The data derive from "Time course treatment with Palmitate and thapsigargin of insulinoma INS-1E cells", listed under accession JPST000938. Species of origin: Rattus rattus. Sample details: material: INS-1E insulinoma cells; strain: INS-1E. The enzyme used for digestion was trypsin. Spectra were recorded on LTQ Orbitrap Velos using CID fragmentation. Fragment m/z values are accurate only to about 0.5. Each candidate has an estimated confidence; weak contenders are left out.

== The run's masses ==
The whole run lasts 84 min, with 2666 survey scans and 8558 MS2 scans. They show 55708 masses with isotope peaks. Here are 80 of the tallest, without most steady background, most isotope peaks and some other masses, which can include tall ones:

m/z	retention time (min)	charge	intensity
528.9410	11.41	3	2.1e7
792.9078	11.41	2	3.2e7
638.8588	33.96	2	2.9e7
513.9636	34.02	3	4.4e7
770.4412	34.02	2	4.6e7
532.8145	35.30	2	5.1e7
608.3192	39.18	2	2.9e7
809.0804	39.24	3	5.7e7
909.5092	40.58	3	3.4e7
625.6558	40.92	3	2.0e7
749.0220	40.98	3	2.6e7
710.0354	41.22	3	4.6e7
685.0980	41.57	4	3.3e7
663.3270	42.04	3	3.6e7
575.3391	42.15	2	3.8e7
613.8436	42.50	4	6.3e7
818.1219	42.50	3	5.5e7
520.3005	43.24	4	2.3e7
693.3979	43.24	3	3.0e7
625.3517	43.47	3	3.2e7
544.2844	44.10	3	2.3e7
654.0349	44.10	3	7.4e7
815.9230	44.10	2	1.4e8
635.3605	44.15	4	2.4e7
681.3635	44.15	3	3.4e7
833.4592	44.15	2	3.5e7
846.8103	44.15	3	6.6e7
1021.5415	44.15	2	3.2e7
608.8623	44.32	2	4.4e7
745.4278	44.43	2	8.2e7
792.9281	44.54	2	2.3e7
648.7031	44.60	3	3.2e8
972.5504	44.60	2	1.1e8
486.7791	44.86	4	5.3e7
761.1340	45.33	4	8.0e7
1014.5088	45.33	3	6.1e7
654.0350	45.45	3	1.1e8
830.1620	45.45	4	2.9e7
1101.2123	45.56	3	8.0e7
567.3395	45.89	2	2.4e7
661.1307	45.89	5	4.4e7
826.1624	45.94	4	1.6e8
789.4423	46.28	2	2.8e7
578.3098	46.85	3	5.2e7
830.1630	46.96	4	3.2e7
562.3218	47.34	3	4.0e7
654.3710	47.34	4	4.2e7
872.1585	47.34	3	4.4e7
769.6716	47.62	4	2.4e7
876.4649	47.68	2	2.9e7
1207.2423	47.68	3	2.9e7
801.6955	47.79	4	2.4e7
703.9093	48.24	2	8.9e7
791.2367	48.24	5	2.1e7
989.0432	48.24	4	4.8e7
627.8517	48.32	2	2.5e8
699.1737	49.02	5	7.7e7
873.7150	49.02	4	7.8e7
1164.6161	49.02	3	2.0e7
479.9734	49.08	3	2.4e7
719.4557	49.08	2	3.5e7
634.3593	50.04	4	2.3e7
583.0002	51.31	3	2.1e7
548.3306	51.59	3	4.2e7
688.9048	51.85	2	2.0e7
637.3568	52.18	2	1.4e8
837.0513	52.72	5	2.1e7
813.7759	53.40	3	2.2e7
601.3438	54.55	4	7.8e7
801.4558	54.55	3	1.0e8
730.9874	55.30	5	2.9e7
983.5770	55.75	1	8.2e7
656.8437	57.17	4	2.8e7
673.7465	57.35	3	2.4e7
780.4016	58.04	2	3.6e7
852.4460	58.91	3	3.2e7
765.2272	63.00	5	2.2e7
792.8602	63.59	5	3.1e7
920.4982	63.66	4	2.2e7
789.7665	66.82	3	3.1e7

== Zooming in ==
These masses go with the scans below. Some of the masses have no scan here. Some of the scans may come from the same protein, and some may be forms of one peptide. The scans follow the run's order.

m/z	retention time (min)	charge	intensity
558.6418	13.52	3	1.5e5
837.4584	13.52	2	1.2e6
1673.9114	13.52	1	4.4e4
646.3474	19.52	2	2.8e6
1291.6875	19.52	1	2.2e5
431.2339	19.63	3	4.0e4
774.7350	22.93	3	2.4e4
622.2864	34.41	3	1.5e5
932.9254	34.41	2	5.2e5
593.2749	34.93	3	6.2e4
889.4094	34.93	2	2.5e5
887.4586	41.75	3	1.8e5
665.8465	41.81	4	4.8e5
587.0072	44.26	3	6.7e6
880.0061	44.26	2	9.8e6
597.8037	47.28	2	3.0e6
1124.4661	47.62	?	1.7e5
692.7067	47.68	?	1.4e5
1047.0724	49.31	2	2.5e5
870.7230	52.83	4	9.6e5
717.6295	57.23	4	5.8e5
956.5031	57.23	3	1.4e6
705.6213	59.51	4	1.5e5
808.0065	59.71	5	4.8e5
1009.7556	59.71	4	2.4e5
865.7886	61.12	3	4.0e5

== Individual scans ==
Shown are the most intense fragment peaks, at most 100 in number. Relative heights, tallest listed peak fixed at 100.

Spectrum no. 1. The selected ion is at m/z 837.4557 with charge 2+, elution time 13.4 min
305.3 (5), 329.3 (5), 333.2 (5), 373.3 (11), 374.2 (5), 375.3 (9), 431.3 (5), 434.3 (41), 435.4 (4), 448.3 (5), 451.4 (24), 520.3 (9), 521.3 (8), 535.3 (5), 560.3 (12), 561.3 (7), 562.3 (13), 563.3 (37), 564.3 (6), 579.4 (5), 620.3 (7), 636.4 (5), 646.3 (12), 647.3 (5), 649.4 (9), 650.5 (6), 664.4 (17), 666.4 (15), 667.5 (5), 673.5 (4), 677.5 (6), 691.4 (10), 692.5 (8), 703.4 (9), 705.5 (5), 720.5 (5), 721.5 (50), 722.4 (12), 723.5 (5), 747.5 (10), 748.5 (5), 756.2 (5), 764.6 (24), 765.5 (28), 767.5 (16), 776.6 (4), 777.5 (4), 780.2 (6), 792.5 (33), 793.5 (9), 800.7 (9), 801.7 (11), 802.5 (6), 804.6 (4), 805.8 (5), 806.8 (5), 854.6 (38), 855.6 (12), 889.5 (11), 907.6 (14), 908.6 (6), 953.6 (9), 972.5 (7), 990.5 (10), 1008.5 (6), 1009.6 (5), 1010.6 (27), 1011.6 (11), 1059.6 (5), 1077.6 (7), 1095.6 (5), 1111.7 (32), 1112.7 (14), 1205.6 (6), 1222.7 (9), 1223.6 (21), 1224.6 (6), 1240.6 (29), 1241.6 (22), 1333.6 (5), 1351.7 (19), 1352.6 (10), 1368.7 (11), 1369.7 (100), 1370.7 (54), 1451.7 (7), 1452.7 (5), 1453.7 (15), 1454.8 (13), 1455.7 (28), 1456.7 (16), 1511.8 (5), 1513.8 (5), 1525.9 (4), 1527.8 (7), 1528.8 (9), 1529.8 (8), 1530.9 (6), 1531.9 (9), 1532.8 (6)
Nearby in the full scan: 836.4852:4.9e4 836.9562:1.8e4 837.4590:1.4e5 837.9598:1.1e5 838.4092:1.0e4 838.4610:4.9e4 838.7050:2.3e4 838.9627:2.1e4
First choice: [iTRAQ8plex]-EETGVSTSQK[iTRAQ8plex]
ID confidence: 0.90
Close rivals: -
What each peak is: {"b4": 721.5, "b1": 434.3, "y5": 854.6, "b2": 563.3, "a5": 792.5, "y8": 1111.7, "y9": 1240.6, "y7": 1010.6, "y1": 451.4, "y9 isotope": 1241.6, "b9": 1223.6, "b3": 664.4, "y4": 767.5, "y3": 666.4, "y8 isotope": 1112.7, "b6": 907.6, "y2-17": 562.3, "b3-18": 646.3, "y5 isotope": 855.6, "b4 isotope": 722.4, "y7 isotope": 1011.6, "b6-18": 889.5, "b7-18": 990.5, "y6": 953.6, "b4-18": 703.4, "y3-17": 649.4, "y9-18": 1222.7, "b8-18": 1077.6, "b2 isotope": 564.3, "b9 isotope": 1224.6, "b9-18": 1205.6, "b6 isotope": 908.6, "b7": 1008.5, "y2": 579.4, "a2": 535.3, "y3 isotope": 667.5, "a3": 636.4, "b3-18 isotope": 647.3, "b8": 1095.6, "b1 isotope": 435.4}

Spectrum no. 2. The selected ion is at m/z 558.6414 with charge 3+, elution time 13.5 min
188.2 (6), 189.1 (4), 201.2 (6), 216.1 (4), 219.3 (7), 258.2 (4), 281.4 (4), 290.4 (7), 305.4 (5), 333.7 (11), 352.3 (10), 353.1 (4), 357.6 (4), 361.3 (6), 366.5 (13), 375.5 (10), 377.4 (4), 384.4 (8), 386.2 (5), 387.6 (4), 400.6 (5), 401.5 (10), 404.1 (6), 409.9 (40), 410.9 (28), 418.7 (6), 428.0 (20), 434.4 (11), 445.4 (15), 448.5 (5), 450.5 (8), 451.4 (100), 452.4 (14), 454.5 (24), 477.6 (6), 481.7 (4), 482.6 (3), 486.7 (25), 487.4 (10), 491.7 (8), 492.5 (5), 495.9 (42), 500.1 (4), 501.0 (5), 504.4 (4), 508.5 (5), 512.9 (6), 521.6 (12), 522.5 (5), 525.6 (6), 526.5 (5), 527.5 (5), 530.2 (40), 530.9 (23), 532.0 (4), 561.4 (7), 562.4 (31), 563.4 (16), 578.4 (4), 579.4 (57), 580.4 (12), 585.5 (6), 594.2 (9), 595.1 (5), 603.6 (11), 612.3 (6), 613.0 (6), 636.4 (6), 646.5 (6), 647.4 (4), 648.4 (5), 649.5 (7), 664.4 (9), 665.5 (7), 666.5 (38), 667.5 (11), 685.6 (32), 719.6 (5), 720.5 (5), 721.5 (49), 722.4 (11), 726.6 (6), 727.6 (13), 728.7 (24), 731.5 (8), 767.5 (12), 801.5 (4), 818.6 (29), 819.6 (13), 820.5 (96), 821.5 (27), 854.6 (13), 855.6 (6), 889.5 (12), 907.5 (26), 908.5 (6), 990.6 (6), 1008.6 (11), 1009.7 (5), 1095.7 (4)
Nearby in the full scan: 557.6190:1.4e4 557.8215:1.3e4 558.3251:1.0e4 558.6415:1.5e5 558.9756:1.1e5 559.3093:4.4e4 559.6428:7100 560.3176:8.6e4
Same neutral mass as scan 1, at another charge and at about the same time. Shared peaks include that scan's b6, b7, b8, y1, y2, y3, y4 and y5.
First choice: [iTRAQ8plex]-EETGVSTSQK[iTRAQ8plex]
ID confidence: 0.99
Close rivals: -
What each peak is: {"y1": 451.4, "b5": 820.5, "y2": 579.4, "b4": 721.5, "b7-18^2+": 495.9, "y3": 666.5, "y2-17": 562.4, "b5 isotope": 821.5, "b6": 907.5, "b6^2+": 454.5, "y5^2+": 428.0, "b6-18^2+": 445.4, "y1 isotope": 452.4, "y5": 854.6, "y4": 767.5, "y2 isotope": 580.4, "b6-18": 889.5, "b9-18^2+": 603.6, "b4 isotope": 722.4, "b1 or y1-17": 434.4, "y3 isotope": 667.5, "b7": 1008.6, "b3": 664.4, "y4^2+": 384.4, "y5 isotope": 855.6, "a3": 636.4, "b7-18": 990.6, "b6 isotope": 908.5, "b7 isotope": 1009.7, "y3-18": 648.4, "b8": 1095.7}

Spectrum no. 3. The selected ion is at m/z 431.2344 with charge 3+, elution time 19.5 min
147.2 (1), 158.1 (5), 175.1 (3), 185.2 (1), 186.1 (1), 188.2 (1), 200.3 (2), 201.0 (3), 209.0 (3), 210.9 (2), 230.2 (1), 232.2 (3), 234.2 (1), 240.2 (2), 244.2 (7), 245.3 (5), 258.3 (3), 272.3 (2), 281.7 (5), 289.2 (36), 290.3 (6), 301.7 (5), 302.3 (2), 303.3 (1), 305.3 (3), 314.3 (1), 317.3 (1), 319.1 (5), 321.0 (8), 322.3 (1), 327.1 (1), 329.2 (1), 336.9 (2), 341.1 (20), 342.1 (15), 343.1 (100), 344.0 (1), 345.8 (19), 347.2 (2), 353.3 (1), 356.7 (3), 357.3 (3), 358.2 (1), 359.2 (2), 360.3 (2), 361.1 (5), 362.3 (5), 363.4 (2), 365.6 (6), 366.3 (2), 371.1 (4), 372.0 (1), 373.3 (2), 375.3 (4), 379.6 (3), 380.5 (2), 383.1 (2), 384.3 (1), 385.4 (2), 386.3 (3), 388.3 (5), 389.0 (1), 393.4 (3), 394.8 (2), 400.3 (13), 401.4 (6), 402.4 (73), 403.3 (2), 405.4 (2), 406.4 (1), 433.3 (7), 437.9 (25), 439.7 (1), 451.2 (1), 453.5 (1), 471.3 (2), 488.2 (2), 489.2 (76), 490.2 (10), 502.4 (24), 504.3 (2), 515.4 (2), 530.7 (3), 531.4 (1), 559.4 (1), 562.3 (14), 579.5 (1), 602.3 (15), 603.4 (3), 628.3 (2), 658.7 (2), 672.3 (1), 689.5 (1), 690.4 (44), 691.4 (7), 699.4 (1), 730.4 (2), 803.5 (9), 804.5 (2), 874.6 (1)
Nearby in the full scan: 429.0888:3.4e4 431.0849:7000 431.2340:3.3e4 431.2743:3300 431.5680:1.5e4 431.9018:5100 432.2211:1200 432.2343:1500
First choice: [iTRAQ8plex]-GAEQLAEGGR
ID confidence: 0.99
Close rivals: -
What each peak is: {"y5": 489.2, "b5^2+": 402.4, "b4": 690.4, "y3": 289.2, "b6^2+": 437.9, "b7^2+": 502.4, "b4^2+": 345.8, "y6": 602.3, "b3": 562.3, "y4-18": 400.3, "y5 isotope": 490.2, "b5": 803.5, "b2": 433.3, "b4 isotope": 691.4, "y1-17": 158.1, "y6^2+": 301.7, "y2": 232.2, "y6 isotope": 603.4, "y1": 175.1, "y7": 730.4, "b5 isotope": 804.5, "a2": 405.4}

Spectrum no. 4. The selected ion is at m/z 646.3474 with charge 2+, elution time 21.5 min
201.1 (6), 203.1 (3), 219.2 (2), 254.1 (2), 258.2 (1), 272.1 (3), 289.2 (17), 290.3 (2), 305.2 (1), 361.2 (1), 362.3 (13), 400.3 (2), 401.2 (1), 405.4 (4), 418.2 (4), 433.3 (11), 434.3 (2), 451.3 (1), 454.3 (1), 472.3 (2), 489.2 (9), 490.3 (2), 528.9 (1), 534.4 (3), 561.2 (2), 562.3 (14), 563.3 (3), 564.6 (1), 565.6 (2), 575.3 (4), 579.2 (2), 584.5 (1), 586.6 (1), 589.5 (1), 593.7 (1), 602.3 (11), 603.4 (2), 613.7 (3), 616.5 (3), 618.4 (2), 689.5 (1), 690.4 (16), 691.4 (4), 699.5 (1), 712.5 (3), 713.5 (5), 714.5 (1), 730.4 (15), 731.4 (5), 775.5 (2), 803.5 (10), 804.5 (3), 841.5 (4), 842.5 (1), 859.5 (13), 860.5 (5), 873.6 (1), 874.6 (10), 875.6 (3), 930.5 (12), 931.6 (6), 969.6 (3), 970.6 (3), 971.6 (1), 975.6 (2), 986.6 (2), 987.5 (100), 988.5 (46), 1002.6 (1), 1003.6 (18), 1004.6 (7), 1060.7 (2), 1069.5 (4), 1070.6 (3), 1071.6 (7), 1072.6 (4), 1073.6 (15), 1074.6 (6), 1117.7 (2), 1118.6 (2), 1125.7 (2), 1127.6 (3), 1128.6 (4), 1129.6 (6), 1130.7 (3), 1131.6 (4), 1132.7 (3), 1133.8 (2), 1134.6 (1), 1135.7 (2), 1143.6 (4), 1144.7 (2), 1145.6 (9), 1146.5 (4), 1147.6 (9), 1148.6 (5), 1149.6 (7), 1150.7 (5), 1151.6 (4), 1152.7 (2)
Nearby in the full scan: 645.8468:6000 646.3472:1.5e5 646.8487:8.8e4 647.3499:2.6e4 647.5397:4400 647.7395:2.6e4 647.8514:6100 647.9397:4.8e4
Same neutral mass as scan 3, at another charge, but 2 min later. Shared peaks include scan 3's b2, b3, b4, b5, y3, y5, y6 and y7.
First choice: [iTRAQ8plex]-GAEQLAEGGR
ID confidence: 0.99
Close rivals: -
What each peak is: {"b7": 1003.6, "y3": 289.2, "b4": 690.4, "y7": 730.4, "b3": 562.3, "b1": 362.3, "y8": 859.5, "y9": 930.5, "b2": 433.3, "y6": 602.3, "b5": 803.5, "b6": 874.6, "y5": 489.2, "b7 isotope": 1004.6, "y9 isotope": 931.6, "y7-17": 713.5, "y7 isotope": 731.4, "y8 isotope": 860.5, "y8-18": 841.5, "a2": 405.4, "b4 isotope": 691.4, "y4": 418.2, "y7-18": 712.5, "b6 isotope": 875.6, "b5 isotope": 804.5, "b3 isotope": 563.3, "a3": 534.4, "b2 isotope": 434.3, "b9": 1117.7, "b7-17": 986.6, "y6 isotope": 603.4, "a5": 775.5, "y5 isotope": 490.3, "y5-17": 472.3, "b9 isotope": 1118.6, "y7-17 isotope": 714.5}

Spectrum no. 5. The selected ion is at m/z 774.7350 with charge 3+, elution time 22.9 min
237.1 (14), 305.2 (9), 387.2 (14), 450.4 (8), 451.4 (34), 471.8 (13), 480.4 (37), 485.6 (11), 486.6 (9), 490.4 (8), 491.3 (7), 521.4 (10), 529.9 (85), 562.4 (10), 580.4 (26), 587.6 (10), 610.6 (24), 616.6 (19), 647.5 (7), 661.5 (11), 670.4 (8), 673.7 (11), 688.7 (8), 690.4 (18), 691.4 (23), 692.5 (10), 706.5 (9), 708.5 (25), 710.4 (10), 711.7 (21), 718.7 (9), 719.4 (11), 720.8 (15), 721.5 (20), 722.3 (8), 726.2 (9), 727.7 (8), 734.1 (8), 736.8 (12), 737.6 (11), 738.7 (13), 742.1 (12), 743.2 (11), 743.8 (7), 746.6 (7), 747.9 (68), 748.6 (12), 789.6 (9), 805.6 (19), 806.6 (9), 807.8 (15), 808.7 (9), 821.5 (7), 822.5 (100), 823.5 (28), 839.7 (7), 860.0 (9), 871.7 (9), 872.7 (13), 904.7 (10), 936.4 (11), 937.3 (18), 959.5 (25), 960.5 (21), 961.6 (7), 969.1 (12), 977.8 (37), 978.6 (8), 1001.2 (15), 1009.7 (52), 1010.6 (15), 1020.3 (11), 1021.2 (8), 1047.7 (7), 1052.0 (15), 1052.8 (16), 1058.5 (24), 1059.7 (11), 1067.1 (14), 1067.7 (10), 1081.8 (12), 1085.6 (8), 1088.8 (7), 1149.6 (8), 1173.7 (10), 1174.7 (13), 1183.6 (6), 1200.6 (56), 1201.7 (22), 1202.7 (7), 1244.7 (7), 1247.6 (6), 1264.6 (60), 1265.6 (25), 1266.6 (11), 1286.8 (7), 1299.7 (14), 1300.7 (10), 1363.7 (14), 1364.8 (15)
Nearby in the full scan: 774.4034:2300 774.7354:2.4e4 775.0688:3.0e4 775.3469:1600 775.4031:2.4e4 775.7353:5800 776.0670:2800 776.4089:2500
First choice: [Acetyl]-M[Oxidation]NGDQK[iTRAQ8plex]LDVHNQEK[iTRAQ8plex]
ID confidence: 0.99
Close rivals: -
What each peak is: {"y4": 822.5, "y6^2+": 529.9, "b8": 1264.6, "y5^2+": 480.4, "y1": 451.4, "y4 isotope": 823.5, "y2": 580.4, "b8 isotope": 1265.6, "y5": 959.5, "y3": 708.5, "y6": 1058.5, "y3-17": 691.4, "y13^2+": 1067.1, "b9": 1363.7, "y6 isotope": 1059.7, "b13^2+": 936.4, "y3-17 isotope": 692.5, "y7": 1173.7, "y7^2+": 587.6, "y2-18": 562.4, "y9^2+": 860.0, "b7": 1149.6, "y8": 1286.8, "b8-17": 1247.6}

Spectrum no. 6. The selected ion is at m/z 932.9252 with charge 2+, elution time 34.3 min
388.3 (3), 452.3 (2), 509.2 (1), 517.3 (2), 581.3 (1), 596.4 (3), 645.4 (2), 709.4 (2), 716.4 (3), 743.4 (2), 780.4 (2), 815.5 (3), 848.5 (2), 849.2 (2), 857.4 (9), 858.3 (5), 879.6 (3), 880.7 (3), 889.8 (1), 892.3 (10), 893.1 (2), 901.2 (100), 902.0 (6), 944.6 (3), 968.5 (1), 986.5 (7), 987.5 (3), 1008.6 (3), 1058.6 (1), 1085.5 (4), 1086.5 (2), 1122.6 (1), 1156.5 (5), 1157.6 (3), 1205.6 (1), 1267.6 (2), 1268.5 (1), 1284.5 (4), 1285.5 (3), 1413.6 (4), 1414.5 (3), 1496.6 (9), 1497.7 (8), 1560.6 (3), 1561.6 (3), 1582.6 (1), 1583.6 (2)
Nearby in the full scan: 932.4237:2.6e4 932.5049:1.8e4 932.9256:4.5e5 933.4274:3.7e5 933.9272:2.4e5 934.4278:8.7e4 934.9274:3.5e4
First choice: [iTRAQ8plex]-M[Oxidation]EQAVENFSC[Carbamidomethyl]SRS
ID confidence: 0.99
Close rivals: -
What each peak is: {"y7": 857.4, "y8": 986.5, "y7 isotope": 858.3, "y10": 1156.5, "y11": 1284.5, "y12": 1413.6, "y9": 1085.5, "b5": 879.6, "y8 isotope": 987.5, "y12 isotope": 1414.5, "b6": 1008.6, "y5": 596.4, "y10 isotope": 1157.6, "y11 isotope": 1285.5, "y6": 743.4, "y9 isotope": 1086.5, "b7": 1122.6}

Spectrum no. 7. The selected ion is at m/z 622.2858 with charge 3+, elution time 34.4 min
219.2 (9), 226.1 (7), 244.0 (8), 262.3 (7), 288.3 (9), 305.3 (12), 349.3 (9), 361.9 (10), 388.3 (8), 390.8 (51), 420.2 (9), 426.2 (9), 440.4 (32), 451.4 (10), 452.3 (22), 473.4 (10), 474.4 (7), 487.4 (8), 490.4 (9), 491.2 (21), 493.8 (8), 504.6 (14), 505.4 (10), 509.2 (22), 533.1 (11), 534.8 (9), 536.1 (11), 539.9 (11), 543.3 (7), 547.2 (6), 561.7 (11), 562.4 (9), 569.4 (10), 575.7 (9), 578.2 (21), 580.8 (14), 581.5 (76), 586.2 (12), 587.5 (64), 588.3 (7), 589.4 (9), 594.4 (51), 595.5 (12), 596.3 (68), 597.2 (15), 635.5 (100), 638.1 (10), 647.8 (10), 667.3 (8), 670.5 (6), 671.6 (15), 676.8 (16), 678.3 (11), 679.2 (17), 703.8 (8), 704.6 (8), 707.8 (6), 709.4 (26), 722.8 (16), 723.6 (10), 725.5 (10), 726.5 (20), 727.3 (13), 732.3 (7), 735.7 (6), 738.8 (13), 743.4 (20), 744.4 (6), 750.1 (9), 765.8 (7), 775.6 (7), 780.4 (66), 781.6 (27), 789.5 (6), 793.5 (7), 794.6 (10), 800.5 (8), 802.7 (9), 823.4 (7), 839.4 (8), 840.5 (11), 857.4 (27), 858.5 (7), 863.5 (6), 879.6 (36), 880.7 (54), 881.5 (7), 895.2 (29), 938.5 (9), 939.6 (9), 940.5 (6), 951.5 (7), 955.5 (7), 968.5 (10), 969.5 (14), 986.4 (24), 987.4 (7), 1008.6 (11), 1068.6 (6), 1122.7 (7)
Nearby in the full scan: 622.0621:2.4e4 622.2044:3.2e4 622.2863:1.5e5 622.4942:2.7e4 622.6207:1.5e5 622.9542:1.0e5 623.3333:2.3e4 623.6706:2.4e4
Same neutral mass as scan 6, in a different charge state and at about the same time. Shared peaks include that scan's b5, b6, b7, y5, y6, y7 and y8.
First choice: [iTRAQ8plex]-M[Oxidation]EQAVENFSC[Carbamidomethyl]SRS
ID confidence: 0.99
Close rivals: -
What each peak is: {"b8^2+": 635.5, "b2": 581.5, "y5": 596.3, "b4": 780.4, "b12^2+": 880.7, "b4^2+": 390.8, "b5": 879.6, "b5^2+": 440.4, "y7": 857.4, "b4 isotope": 781.6, "b3": 709.4, "y8": 986.4, "y4": 509.2, "b1": 452.3, "y5-18": 578.2, "y6": 743.4, "y5 isotope": 597.2, "b6": 1008.6, "b11^2+": 802.7, "y3": 349.3, "b10-18^2+": 750.1, "y8^2+": 493.8, "y7-18": 839.4, "y8 isotope": 987.4, "y7 isotope": 858.5, "y2": 262.3, "b11-18^2+": 793.5, "b7": 1122.7, "y9^2+": 543.3, "y6 isotope": 744.4}

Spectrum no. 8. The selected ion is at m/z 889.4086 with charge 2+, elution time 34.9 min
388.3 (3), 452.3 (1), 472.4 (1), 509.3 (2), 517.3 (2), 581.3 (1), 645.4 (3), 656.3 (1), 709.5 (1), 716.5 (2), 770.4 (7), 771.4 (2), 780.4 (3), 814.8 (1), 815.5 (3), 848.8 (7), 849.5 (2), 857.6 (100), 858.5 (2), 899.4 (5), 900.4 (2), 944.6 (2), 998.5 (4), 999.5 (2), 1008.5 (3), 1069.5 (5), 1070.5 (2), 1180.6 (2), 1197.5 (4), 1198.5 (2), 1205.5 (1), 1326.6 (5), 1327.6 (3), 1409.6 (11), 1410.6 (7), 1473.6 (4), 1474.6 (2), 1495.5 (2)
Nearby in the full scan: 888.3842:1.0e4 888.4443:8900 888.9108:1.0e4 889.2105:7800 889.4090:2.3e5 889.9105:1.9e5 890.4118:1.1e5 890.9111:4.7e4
Against scan 7, this peptide measures about 87.03 Da lighter. The peaks in common include that scan's b1, b2, b4 and b6. Moved by the same mass: scan 7's y5 to 509.3 (y4 here), y6 to 656.3 (y5 here), y7 to 770.4 (y6 here), y8 to 899.4 (y7 here).
First choice: [iTRAQ8plex]-M[Oxidation]EQAVENFSC[Carbamidomethyl]SR
ID confidence: 0.99
Close rivals: -
What each peak is: {"y6": 770.4, "y7": 899.4, "y11": 1326.6, "y9": 1069.5, "y8": 998.5, "y10": 1197.5, "y11 isotope": 1327.6, "b6": 1008.5, "b4": 780.4, "y6 isotope": 771.4, "y10 isotope": 1198.5, "y10-17": 1180.6, "y9 isotope": 1070.5, "y4": 509.3, "y7 isotope": 900.4, "y8 isotope": 999.5, "y5": 656.3, "b2": 581.3, "b1": 452.3}

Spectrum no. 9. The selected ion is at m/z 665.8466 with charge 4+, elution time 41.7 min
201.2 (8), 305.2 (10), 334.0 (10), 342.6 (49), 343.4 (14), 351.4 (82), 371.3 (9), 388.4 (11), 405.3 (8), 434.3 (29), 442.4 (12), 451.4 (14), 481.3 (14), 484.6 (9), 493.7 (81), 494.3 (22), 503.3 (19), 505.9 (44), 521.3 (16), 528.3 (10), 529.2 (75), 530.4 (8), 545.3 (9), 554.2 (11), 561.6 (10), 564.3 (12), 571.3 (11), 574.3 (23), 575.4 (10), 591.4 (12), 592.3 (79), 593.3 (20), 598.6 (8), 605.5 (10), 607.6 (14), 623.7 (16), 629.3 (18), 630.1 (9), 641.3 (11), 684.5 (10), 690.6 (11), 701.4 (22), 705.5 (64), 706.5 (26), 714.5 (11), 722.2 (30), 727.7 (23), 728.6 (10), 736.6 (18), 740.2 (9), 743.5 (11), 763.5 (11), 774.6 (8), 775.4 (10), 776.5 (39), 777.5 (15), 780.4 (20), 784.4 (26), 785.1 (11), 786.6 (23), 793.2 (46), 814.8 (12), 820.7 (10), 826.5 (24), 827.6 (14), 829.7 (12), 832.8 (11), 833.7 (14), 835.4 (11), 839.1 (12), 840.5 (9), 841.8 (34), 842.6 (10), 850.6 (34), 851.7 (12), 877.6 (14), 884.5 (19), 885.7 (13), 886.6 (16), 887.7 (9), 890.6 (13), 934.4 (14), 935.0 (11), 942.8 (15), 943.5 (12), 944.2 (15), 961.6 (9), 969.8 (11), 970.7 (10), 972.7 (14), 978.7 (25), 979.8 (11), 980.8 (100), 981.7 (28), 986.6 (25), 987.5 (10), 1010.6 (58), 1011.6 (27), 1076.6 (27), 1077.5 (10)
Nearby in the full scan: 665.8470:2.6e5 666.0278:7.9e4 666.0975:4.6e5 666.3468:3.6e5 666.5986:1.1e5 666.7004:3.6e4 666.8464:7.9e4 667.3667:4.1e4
First choice: [iTRAQ8plex]-ESALANADLEEIRQDQGQGRR
ID confidence: 0.99
Close rivals: -
What each peak is: {"b15^2+": 980.8, "y6^2+": 351.4, "b3": 592.3, "y13^3+": 529.2, "b4": 705.5, "y13^2+": 793.2, "b5": 776.5, "y14^2+": 850.6, "b1": 434.3, "b8": 1076.6, "b4 isotope": 706.5, "y17^2+": 978.7, "b3-18": 574.3, "y6": 701.4, "b3 isotope": 593.3, "b2-18": 503.3, "y12^2+": 736.6, "b2": 521.3, "b5 isotope": 777.5, "y10^2+": 607.6, "b6": 890.6, "y3": 388.4, "b8 isotope": 1077.5, "b3-18 isotope": 575.4, "b7": 961.6, "y3-17": 371.3}

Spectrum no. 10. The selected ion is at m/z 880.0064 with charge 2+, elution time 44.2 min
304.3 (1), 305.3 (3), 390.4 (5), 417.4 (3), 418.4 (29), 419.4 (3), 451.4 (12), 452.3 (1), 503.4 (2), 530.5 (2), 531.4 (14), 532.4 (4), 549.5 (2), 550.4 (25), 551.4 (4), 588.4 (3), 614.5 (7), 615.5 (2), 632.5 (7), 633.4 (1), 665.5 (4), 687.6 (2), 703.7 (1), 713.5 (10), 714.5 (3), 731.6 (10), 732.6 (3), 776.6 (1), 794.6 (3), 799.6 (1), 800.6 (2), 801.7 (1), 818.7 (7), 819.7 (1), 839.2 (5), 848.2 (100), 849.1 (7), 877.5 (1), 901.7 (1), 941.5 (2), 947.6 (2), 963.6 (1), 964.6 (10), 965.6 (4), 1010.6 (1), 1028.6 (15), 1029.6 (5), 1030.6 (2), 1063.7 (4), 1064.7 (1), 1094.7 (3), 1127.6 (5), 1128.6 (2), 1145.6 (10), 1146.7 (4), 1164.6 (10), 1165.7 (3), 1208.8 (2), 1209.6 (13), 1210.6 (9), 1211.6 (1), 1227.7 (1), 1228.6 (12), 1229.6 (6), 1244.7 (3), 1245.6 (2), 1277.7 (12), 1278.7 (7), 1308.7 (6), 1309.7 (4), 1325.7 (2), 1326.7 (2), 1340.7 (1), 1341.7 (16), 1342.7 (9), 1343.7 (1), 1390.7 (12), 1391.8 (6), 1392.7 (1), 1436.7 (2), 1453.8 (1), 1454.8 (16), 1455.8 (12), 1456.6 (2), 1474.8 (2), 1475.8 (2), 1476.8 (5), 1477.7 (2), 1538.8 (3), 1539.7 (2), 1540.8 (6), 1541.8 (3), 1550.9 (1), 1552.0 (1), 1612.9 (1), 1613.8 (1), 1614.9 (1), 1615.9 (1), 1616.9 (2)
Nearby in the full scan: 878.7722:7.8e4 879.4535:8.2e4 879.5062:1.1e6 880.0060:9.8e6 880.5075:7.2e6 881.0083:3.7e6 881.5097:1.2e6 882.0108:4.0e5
First choice: [iTRAQ8plex]-IITVSM[Oxidation]EDVK[iTRAQ8plex]
ID confidence: 0.99
Close rivals: -
What each peak is: {"b1": 418.4, "y2": 550.4, "y9": 1341.7, "y6": 1028.6, "b2": 531.4, "b8": 1209.6, "y8": 1228.6, "y1": 451.4, "b4": 731.6, "b4-18": 713.5, "y9 isotope": 1342.7, "b3-18": 614.5, "b3": 632.5, "b5": 818.7, "b9": 1308.7, "y8 isotope": 1229.6, "a1": 390.4, "y7": 1127.6, "y6 isotope": 1029.6, "y3": 665.5, "y2 isotope": 551.4, "b9 isotope": 1309.7, "b1 isotope": 419.4, "y4": 794.6, "b4 isotope": 732.6, "b7": 1094.7, "a2": 503.4, "y7 isotope": 1128.6, "y5": 941.5, "b5-18": 800.6, "b3-18 isotope": 615.5, "b3 isotope": 633.4, "b5 isotope": 819.7, "b5-18 isotope": 801.7, "y1 isotope": 452.3}

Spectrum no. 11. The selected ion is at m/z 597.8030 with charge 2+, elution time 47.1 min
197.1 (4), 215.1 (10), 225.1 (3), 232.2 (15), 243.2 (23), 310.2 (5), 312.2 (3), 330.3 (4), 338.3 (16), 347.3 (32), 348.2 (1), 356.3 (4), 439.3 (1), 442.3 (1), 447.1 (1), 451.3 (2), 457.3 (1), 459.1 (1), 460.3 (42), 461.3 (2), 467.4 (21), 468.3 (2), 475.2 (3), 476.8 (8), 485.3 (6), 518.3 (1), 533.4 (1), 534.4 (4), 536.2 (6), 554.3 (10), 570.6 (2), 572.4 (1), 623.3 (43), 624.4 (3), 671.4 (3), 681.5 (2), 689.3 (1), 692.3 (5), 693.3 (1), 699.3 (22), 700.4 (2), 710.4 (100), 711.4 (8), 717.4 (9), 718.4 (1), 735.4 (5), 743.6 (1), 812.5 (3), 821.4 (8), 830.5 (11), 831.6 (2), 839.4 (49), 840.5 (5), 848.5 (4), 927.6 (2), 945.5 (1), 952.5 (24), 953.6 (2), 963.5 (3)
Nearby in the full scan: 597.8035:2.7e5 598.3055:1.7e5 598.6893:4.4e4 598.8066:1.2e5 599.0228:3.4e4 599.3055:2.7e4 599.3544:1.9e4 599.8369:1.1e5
First choice: unknown

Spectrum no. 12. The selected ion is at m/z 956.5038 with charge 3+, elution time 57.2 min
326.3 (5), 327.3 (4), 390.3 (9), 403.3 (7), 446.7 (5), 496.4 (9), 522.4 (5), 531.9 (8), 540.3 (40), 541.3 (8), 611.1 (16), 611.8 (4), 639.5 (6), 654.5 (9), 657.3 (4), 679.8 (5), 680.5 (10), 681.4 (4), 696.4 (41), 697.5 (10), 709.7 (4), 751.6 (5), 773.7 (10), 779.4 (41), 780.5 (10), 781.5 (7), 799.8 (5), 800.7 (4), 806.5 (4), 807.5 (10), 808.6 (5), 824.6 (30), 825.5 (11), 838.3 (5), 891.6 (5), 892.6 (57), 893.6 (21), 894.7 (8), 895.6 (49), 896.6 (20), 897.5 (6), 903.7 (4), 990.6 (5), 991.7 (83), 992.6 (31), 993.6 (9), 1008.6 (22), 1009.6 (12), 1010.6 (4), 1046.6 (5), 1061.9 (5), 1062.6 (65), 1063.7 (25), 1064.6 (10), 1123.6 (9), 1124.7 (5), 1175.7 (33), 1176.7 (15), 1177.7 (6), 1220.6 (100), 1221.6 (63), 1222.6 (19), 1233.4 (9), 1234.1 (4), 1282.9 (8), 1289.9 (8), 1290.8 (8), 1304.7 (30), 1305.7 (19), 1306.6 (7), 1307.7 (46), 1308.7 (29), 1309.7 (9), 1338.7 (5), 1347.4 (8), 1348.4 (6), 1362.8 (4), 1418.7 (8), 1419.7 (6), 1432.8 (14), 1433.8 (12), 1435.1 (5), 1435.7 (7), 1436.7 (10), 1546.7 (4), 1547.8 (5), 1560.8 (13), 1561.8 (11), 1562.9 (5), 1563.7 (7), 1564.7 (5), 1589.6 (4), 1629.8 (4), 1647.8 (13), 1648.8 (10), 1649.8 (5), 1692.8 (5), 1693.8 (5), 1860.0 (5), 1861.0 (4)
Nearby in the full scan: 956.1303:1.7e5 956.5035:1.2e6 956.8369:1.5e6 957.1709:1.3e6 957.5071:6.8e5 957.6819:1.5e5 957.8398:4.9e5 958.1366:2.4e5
First choice: [iTRAQ8plex]-TC[Carbamidomethyl]NVLVALEQQSPDIAQGVHLDR
ID confidence: 0.99
Close rivals: -
What each peak is: {"y11": 1220.6, "b6": 991.7, "b7": 1062.6, "y11 isotope": 1221.6, "b5": 892.6, "y8": 895.6, "y12": 1307.7, "b4": 779.4, "y6": 696.4, "y4": 540.3, "b8": 1175.7, "b6 isotope": 992.6, "b12^2+ or y7": 824.6, "b9": 1304.7, "y12 isotope": 1308.7, "b7 isotope": 1063.7, "y9": 1008.6, "b5 isotope": 893.6, "y8 isotope": 896.6, "b9 isotope": 1305.7, "y11^2+": 611.1, "b8 isotope": 1176.7, "b10": 1432.8, "b11": 1560.8, "b12": 1647.8, "b10 isotope": 1433.8, "y9 isotope": 1009.6, "b11 isotope": 1561.8, "y7-17": 807.5, "b4 isotope": 780.5, "b12 isotope": 1648.8, "b3": 680.5, "y6 isotope": 697.5, "y12^2+": 654.5, "y10": 1123.6, "b20^2+": 1233.4, "b4^2+": 390.3, "b7^2+": 531.9, "y13-17": 1418.7, "y4 isotope": 541.3, "b22^2+": 1347.4, "b21^2+": 1289.9, "y13": 1435.7, "y14": 1563.7, "y3": 403.3, "y5": 639.5, "y13-17 isotope": 1419.7, "y15": 1692.8, "y7-17 isotope": 808.6, "y15 isotope": 1693.8, "b14": 1860.0, "y9-18": 990.6, "y14 isotope": 1564.7, "y10 isotope": 1124.7, "y14-17 isotope": 1547.8, "y16^2+": 903.7, "y14-17": 1546.7, "b3 isotope": 681.4, "y7-18": 806.5, "b14 isotope": 1861.0}

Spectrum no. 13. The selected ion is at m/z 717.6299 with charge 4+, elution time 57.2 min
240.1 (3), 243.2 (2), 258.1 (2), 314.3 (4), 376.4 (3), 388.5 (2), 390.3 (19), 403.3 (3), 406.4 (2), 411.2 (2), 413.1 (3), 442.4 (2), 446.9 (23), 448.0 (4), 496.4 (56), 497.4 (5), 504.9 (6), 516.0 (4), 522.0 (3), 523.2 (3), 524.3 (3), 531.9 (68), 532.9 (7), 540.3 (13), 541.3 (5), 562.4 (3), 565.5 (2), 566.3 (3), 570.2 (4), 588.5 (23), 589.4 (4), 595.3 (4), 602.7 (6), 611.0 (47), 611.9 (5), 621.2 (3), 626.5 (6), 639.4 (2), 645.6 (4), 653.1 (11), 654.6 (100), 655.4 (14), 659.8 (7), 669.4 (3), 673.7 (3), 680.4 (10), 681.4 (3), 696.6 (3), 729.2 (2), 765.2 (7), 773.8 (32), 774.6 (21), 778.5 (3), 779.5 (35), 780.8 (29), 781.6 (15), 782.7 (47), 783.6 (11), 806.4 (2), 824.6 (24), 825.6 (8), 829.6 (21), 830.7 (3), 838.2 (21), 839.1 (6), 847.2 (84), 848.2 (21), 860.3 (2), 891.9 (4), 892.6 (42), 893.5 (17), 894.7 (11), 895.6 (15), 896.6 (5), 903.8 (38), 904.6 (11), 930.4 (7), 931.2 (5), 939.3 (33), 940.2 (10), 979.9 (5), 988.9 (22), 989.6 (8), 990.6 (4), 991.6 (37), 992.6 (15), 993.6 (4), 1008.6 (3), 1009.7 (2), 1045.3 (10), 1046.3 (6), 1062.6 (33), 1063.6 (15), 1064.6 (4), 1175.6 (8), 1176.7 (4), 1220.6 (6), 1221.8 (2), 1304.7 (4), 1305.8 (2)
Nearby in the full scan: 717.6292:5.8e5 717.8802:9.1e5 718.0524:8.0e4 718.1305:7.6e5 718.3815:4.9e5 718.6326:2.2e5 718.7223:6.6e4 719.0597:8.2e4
The same neutral mass as scan 12, in a different charge state and at about the same time. Shared peaks include scan 12's y5, y6, y8, y9, y11, y11^2+, y12^2+ and y16^2+.
First choice: [iTRAQ8plex]-TC[Carbamidomethyl]NVLVALEQQSPDIAQGVHLDR
ID confidence: 0.99
Close rivals: -
What each peak is: {"y12^2+": 654.6, "y15^2+": 847.2, "b7^2+": 531.9, "b6^2+": 496.4, "y11^2+": 611.0, "y14^2+": 782.7, "b5": 892.6, "y16^2+": 903.8, "b6": 991.6, "b4": 779.5, "b7": 1062.6, "y17^2+": 939.3, "y7 or b12^2+": 824.6, "b5^2+": 446.9, "b8^2+": 588.5, "y18^2+": 988.9, "y15-18^2+": 838.2, "b4^2+": 390.3, "b5 isotope": 893.5, "y8": 895.6, "b7 isotope": 1063.6, "b6 isotope": 992.6, "y4": 540.3, "b9^2+": 653.1, "y19^2+": 1045.3, "b3": 680.4, "b8": 1175.6, "y11": 1220.6, "y8 isotope": 896.6, "y4 isotope": 541.3, "b8 isotope": 1176.7, "y9": 1008.6, "y3": 403.3, "b3 isotope": 681.4, "y6": 696.6, "y11 isotope": 1221.8, "b1": 406.4, "y5": 639.4, "y9 isotope": 1009.7}

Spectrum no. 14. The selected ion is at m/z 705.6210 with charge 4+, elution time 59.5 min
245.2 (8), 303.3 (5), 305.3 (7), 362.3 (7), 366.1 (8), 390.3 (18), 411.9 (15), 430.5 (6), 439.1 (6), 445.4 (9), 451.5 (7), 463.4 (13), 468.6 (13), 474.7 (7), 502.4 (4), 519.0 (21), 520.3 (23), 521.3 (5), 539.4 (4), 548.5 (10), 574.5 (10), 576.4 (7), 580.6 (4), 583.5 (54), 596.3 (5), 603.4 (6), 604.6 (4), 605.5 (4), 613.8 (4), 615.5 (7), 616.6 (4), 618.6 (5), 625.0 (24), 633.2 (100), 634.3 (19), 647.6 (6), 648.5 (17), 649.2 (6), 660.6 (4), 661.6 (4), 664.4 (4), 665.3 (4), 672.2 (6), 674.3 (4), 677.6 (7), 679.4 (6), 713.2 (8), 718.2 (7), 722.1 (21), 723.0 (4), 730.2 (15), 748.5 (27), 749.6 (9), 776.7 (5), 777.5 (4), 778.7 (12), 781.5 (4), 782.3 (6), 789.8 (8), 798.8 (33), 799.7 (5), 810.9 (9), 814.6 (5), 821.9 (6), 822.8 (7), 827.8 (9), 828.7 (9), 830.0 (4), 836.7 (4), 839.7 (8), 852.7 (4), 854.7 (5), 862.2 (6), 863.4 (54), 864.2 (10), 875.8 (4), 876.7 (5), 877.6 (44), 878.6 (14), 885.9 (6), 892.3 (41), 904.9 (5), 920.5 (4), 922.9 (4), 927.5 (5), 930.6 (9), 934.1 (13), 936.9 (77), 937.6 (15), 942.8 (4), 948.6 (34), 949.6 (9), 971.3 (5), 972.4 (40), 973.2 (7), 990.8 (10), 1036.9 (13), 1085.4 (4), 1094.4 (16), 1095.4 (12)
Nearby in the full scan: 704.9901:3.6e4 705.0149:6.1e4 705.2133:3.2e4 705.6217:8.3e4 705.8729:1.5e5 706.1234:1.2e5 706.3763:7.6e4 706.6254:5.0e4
First choice: [iTRAQ8plex]-GTGLDEAM[Oxidation]EW[Dioxidation]LVETLK[iTRAQ8plex]SRQ
ID confidence: 0.85
Close rivals: -
What each peak is: {"y8^2+": 633.2, "y12^2+": 936.9, "y11^2+": 863.4, "y7^2+": 583.5, "b6": 877.6, "b18^3+ or b13^2+": 892.3, "y13^2+": 972.4, "b7": 948.6, "y10^2+": 798.8, "b5": 748.5, "y12^3+": 625.0, "b3": 520.3, "b10^2+": 722.1, "y6^2+": 519.0, "y3": 390.3, "y13^3+": 648.5, "y15^2+": 1094.4, "y4^2+": 411.9, "b6 isotope": 878.6, "y5^2+": 468.6, "b14-18^2+": 934.1, "b2": 463.4, "y14^2+": 1036.9, "b11^2+": 778.7, "b15-18^2+": 990.8, "b8^2+": 548.5, "b7-18": 930.6, "b7 isotope": 949.6, "b2-18": 445.4, "b5 isotope": 749.6, "b1": 362.3, "b4-18": 615.5, "b3 isotope": 521.3, "y2": 303.3, "b3-18": 502.4}

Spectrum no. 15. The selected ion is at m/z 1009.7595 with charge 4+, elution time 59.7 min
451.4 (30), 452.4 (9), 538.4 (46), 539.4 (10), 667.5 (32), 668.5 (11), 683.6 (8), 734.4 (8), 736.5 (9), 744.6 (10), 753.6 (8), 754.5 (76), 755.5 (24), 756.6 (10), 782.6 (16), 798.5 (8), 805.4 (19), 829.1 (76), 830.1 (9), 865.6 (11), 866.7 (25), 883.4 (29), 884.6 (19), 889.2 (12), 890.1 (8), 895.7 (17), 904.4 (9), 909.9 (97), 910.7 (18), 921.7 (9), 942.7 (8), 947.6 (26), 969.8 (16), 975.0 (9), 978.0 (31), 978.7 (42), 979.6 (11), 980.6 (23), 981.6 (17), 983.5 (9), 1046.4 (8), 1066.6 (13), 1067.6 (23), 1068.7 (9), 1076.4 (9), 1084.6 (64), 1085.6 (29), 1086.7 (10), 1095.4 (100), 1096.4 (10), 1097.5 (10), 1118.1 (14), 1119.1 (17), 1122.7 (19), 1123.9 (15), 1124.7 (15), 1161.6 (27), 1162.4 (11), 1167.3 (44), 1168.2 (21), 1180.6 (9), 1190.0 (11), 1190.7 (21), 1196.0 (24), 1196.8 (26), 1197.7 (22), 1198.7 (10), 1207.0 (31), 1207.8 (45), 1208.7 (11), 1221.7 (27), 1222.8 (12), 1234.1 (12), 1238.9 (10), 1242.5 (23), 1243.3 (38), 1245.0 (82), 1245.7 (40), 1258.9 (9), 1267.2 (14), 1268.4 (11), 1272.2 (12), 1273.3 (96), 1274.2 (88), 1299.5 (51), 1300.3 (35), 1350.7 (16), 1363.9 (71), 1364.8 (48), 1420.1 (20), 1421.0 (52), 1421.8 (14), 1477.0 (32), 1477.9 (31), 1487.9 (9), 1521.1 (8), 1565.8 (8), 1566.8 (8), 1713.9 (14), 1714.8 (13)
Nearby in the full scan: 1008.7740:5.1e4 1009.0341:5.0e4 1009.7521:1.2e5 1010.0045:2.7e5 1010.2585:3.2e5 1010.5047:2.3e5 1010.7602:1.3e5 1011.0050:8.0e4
First choice: [iTRAQ8plex]-TAHYGM[Oxidation]LFDEYQGLSHLEALEILSNESESK[iTRAQ8plex]
ID confidence: 0.98
Close rivals: -
What each peak is: {"b21^3+": 909.9, "y4": 754.5, "b19^3+": 829.1, "b21^2+": 1363.9, "y7": 1084.6, "b20^2+": 1299.5, "y2": 538.4, "b28^3+": 1167.3, "b23^2+": 1477.0, "y3": 667.5, "b18^2+": 1207.0, "y1": 451.4, "y7 isotope": 1085.6, "y5": 883.4, "y4 isotope": 755.5, "y7-17": 1067.6, "y6-17": 980.6, "y8": 1197.7, "y5 isotope": 884.6, "y7-18 or a7": 1066.6, "b12^2+": 889.2, "y5-18": 865.6, "y3 isotope": 668.5, "y2 isotope": 539.4, "y8 isotope": 1198.7, "y7-17 isotope": 1068.7, "y1 isotope": 452.4, "y4-18": 736.5}

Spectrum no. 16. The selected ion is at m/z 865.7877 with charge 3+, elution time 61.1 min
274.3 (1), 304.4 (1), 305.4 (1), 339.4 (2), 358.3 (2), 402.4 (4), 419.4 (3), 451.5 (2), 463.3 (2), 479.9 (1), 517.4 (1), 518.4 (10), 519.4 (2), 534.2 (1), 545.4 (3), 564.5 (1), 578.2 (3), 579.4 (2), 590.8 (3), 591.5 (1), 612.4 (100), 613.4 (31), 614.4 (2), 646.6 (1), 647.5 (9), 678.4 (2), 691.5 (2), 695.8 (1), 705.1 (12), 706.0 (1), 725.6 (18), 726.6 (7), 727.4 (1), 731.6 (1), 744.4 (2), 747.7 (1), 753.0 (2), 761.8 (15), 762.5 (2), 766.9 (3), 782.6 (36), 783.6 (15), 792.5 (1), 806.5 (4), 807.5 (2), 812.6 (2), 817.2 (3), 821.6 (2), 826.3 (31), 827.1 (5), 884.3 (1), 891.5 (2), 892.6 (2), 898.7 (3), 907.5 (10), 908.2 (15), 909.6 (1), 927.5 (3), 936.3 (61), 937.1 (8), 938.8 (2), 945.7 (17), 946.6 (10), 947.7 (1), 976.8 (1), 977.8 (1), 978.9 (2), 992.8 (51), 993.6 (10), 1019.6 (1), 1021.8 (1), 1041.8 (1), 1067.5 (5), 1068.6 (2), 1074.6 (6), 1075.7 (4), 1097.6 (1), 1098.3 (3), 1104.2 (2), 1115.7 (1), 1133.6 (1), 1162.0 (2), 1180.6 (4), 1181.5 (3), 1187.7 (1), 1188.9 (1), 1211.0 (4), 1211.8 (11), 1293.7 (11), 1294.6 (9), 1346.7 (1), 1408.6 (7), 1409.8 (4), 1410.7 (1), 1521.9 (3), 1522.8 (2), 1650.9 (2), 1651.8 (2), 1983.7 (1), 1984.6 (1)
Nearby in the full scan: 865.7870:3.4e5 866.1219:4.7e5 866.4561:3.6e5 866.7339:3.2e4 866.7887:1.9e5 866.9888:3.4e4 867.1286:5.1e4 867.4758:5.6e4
First choice: [iTRAQ8plex]-NVC[Carbamidomethyl]QTC[Carbamidomethyl]LLDLEYGLPIQVR
ID confidence: 0.99
Close rivals: -
What each peak is: {"y5": 612.4, "b13^2+": 936.3, "b14^2+": 992.8, "y7": 782.6, "y5 isotope": 613.4, "b11^2+": 826.3, "y6": 725.6, "y8": 945.7, "b10^2+": 761.8, "y7 isotope": 783.6, "b9^2+": 705.1, "b8": 1293.7, "b5 or b12^2+": 907.5, "b2": 518.4, "y8 isotope": 946.6, "b8^2+": 647.5, "b8 isotope": 1294.6, "y6 isotope": 726.6, "b9": 1408.6, "y9": 1074.6, "b6": 1067.5, "b7": 1180.6, "b9 isotope": 1409.8, "y9 isotope": 1075.7, "b18^2+": 1211.0, "b4": 806.5, "y3": 402.4, "b10": 1521.9, "b1": 419.4, "b12-18^2+": 898.7, "b7 isotope": 1181.5, "b7^2+": 590.8, "b6 isotope": 1068.6, "b2 isotope": 519.4, "b10 isotope": 1522.8, "b4 isotope": 807.5, "b11": 1650.9, "b11 isotope": 1651.8}

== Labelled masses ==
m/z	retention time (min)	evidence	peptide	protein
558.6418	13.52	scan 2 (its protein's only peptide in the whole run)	[iTRAQ8plex]-EETGVSTSQK[iTRAQ8plex]	Timm21 (rests on one peptide)
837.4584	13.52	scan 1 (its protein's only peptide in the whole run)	[iTRAQ8plex]-EETGVSTSQK[iTRAQ8plex]	Timm21 (rests on one peptide)
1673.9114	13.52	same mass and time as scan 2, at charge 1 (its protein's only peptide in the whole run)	[iTRAQ8plex]-EETGVSTSQK[iTRAQ8plex]	Timm21 (rests on one peptide)
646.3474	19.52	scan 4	[iTRAQ8plex]-GAEQLAEGGR	Nsun2
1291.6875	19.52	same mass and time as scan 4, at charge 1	[iTRAQ8plex]-GAEQLAEGGR	Nsun2
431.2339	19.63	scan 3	[iTRAQ8plex]-GAEQLAEGGR	Nsun2
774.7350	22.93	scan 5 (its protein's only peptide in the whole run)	[Acetyl]-M[Oxidation]NGDQK[iTRAQ8plex]LDVHNQEK[iTRAQ8plex]	Fdps (rests on one peptide)
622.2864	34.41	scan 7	[iTRAQ8plex]-M[Oxidation]EQAVENFSC[Carbamidomethyl]SRS	Atad2
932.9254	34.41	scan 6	[iTRAQ8plex]-M[Oxidation]EQAVENFSC[Carbamidomethyl]SRS	Atad2
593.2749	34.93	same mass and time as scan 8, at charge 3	[iTRAQ8plex]-M[Oxidation]EQAVENFSC[Carbamidomethyl]SR	Atad2
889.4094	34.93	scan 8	[iTRAQ8plex]-M[Oxidation]EQAVENFSC[Carbamidomethyl]SR	Atad2
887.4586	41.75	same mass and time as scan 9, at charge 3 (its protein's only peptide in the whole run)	[iTRAQ8plex]-ESALANADLEEIRQDQGQGRR	Rbm34 (rests on one peptide)
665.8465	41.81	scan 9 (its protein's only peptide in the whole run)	[iTRAQ8plex]-ESALANADLEEIRQDQGQGRR	Rbm34 (rests on one peptide)
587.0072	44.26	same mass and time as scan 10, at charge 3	[iTRAQ8plex]-IITVSM[Oxidation]EDVK[iTRAQ8plex]	Nsun2
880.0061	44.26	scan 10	[iTRAQ8plex]-IITVSM[Oxidation]EDVK[iTRAQ8plex]	Nsun2
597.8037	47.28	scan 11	unlabelled	-
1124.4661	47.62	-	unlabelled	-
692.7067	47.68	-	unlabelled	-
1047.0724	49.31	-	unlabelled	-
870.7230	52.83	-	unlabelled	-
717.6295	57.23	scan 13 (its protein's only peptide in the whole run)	[iTRAQ8plex]-TC[Carbamidomethyl]NVLVALEQQSPDIAQGVHLDR	Mat2a (rests on one peptide)
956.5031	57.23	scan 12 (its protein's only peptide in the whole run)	[iTRAQ8plex]-TC[Carbamidomethyl]NVLVALEQQSPDIAQGVHLDR	Mat2a (rests on one peptide)
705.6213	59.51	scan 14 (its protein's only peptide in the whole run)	[iTRAQ8plex]-GTGLDEAM[Oxidation]EW[Dioxidation]LVETLK[iTRAQ8plex]SRQ	Arl1 (rests on one peptide)
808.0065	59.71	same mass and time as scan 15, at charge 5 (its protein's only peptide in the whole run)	[iTRAQ8plex]-TAHYGM[Oxidation]LFDEYQGLSHLEALEILSNESESK[iTRAQ8plex]	Fam114a1 (rests on one peptide)
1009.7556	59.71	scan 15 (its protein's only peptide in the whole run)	[iTRAQ8plex]-TAHYGM[Oxidation]LFDEYQGLSHLEALEILSNESESK[iTRAQ8plex]	Fam114a1 (rests on one peptide)
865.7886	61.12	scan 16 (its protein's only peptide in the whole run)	[iTRAQ8plex]-NVC[Carbamidomethyl]QTC[Carbamidomethyl]LLDLEYGLPIQVR	Rbm22 (rests on one peptide)

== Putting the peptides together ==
- Scans 3, 4 and 10: 2 peptides of tRNA (cytosine(34)-C(5))-methyltransferase (Nsun2, D4A3S8, Rattus norvegicus). These scans cover residues 331-340 and 643-652 of its 782 residues.
- Scans 6, 7 and 8: 2 peptides of ATPase family AAA domain-containing protein 2 (Atad2, A0A8I5ZNS1, Rattus norvegicus). These scans cover residues 1361-1373 of its 1373 residues.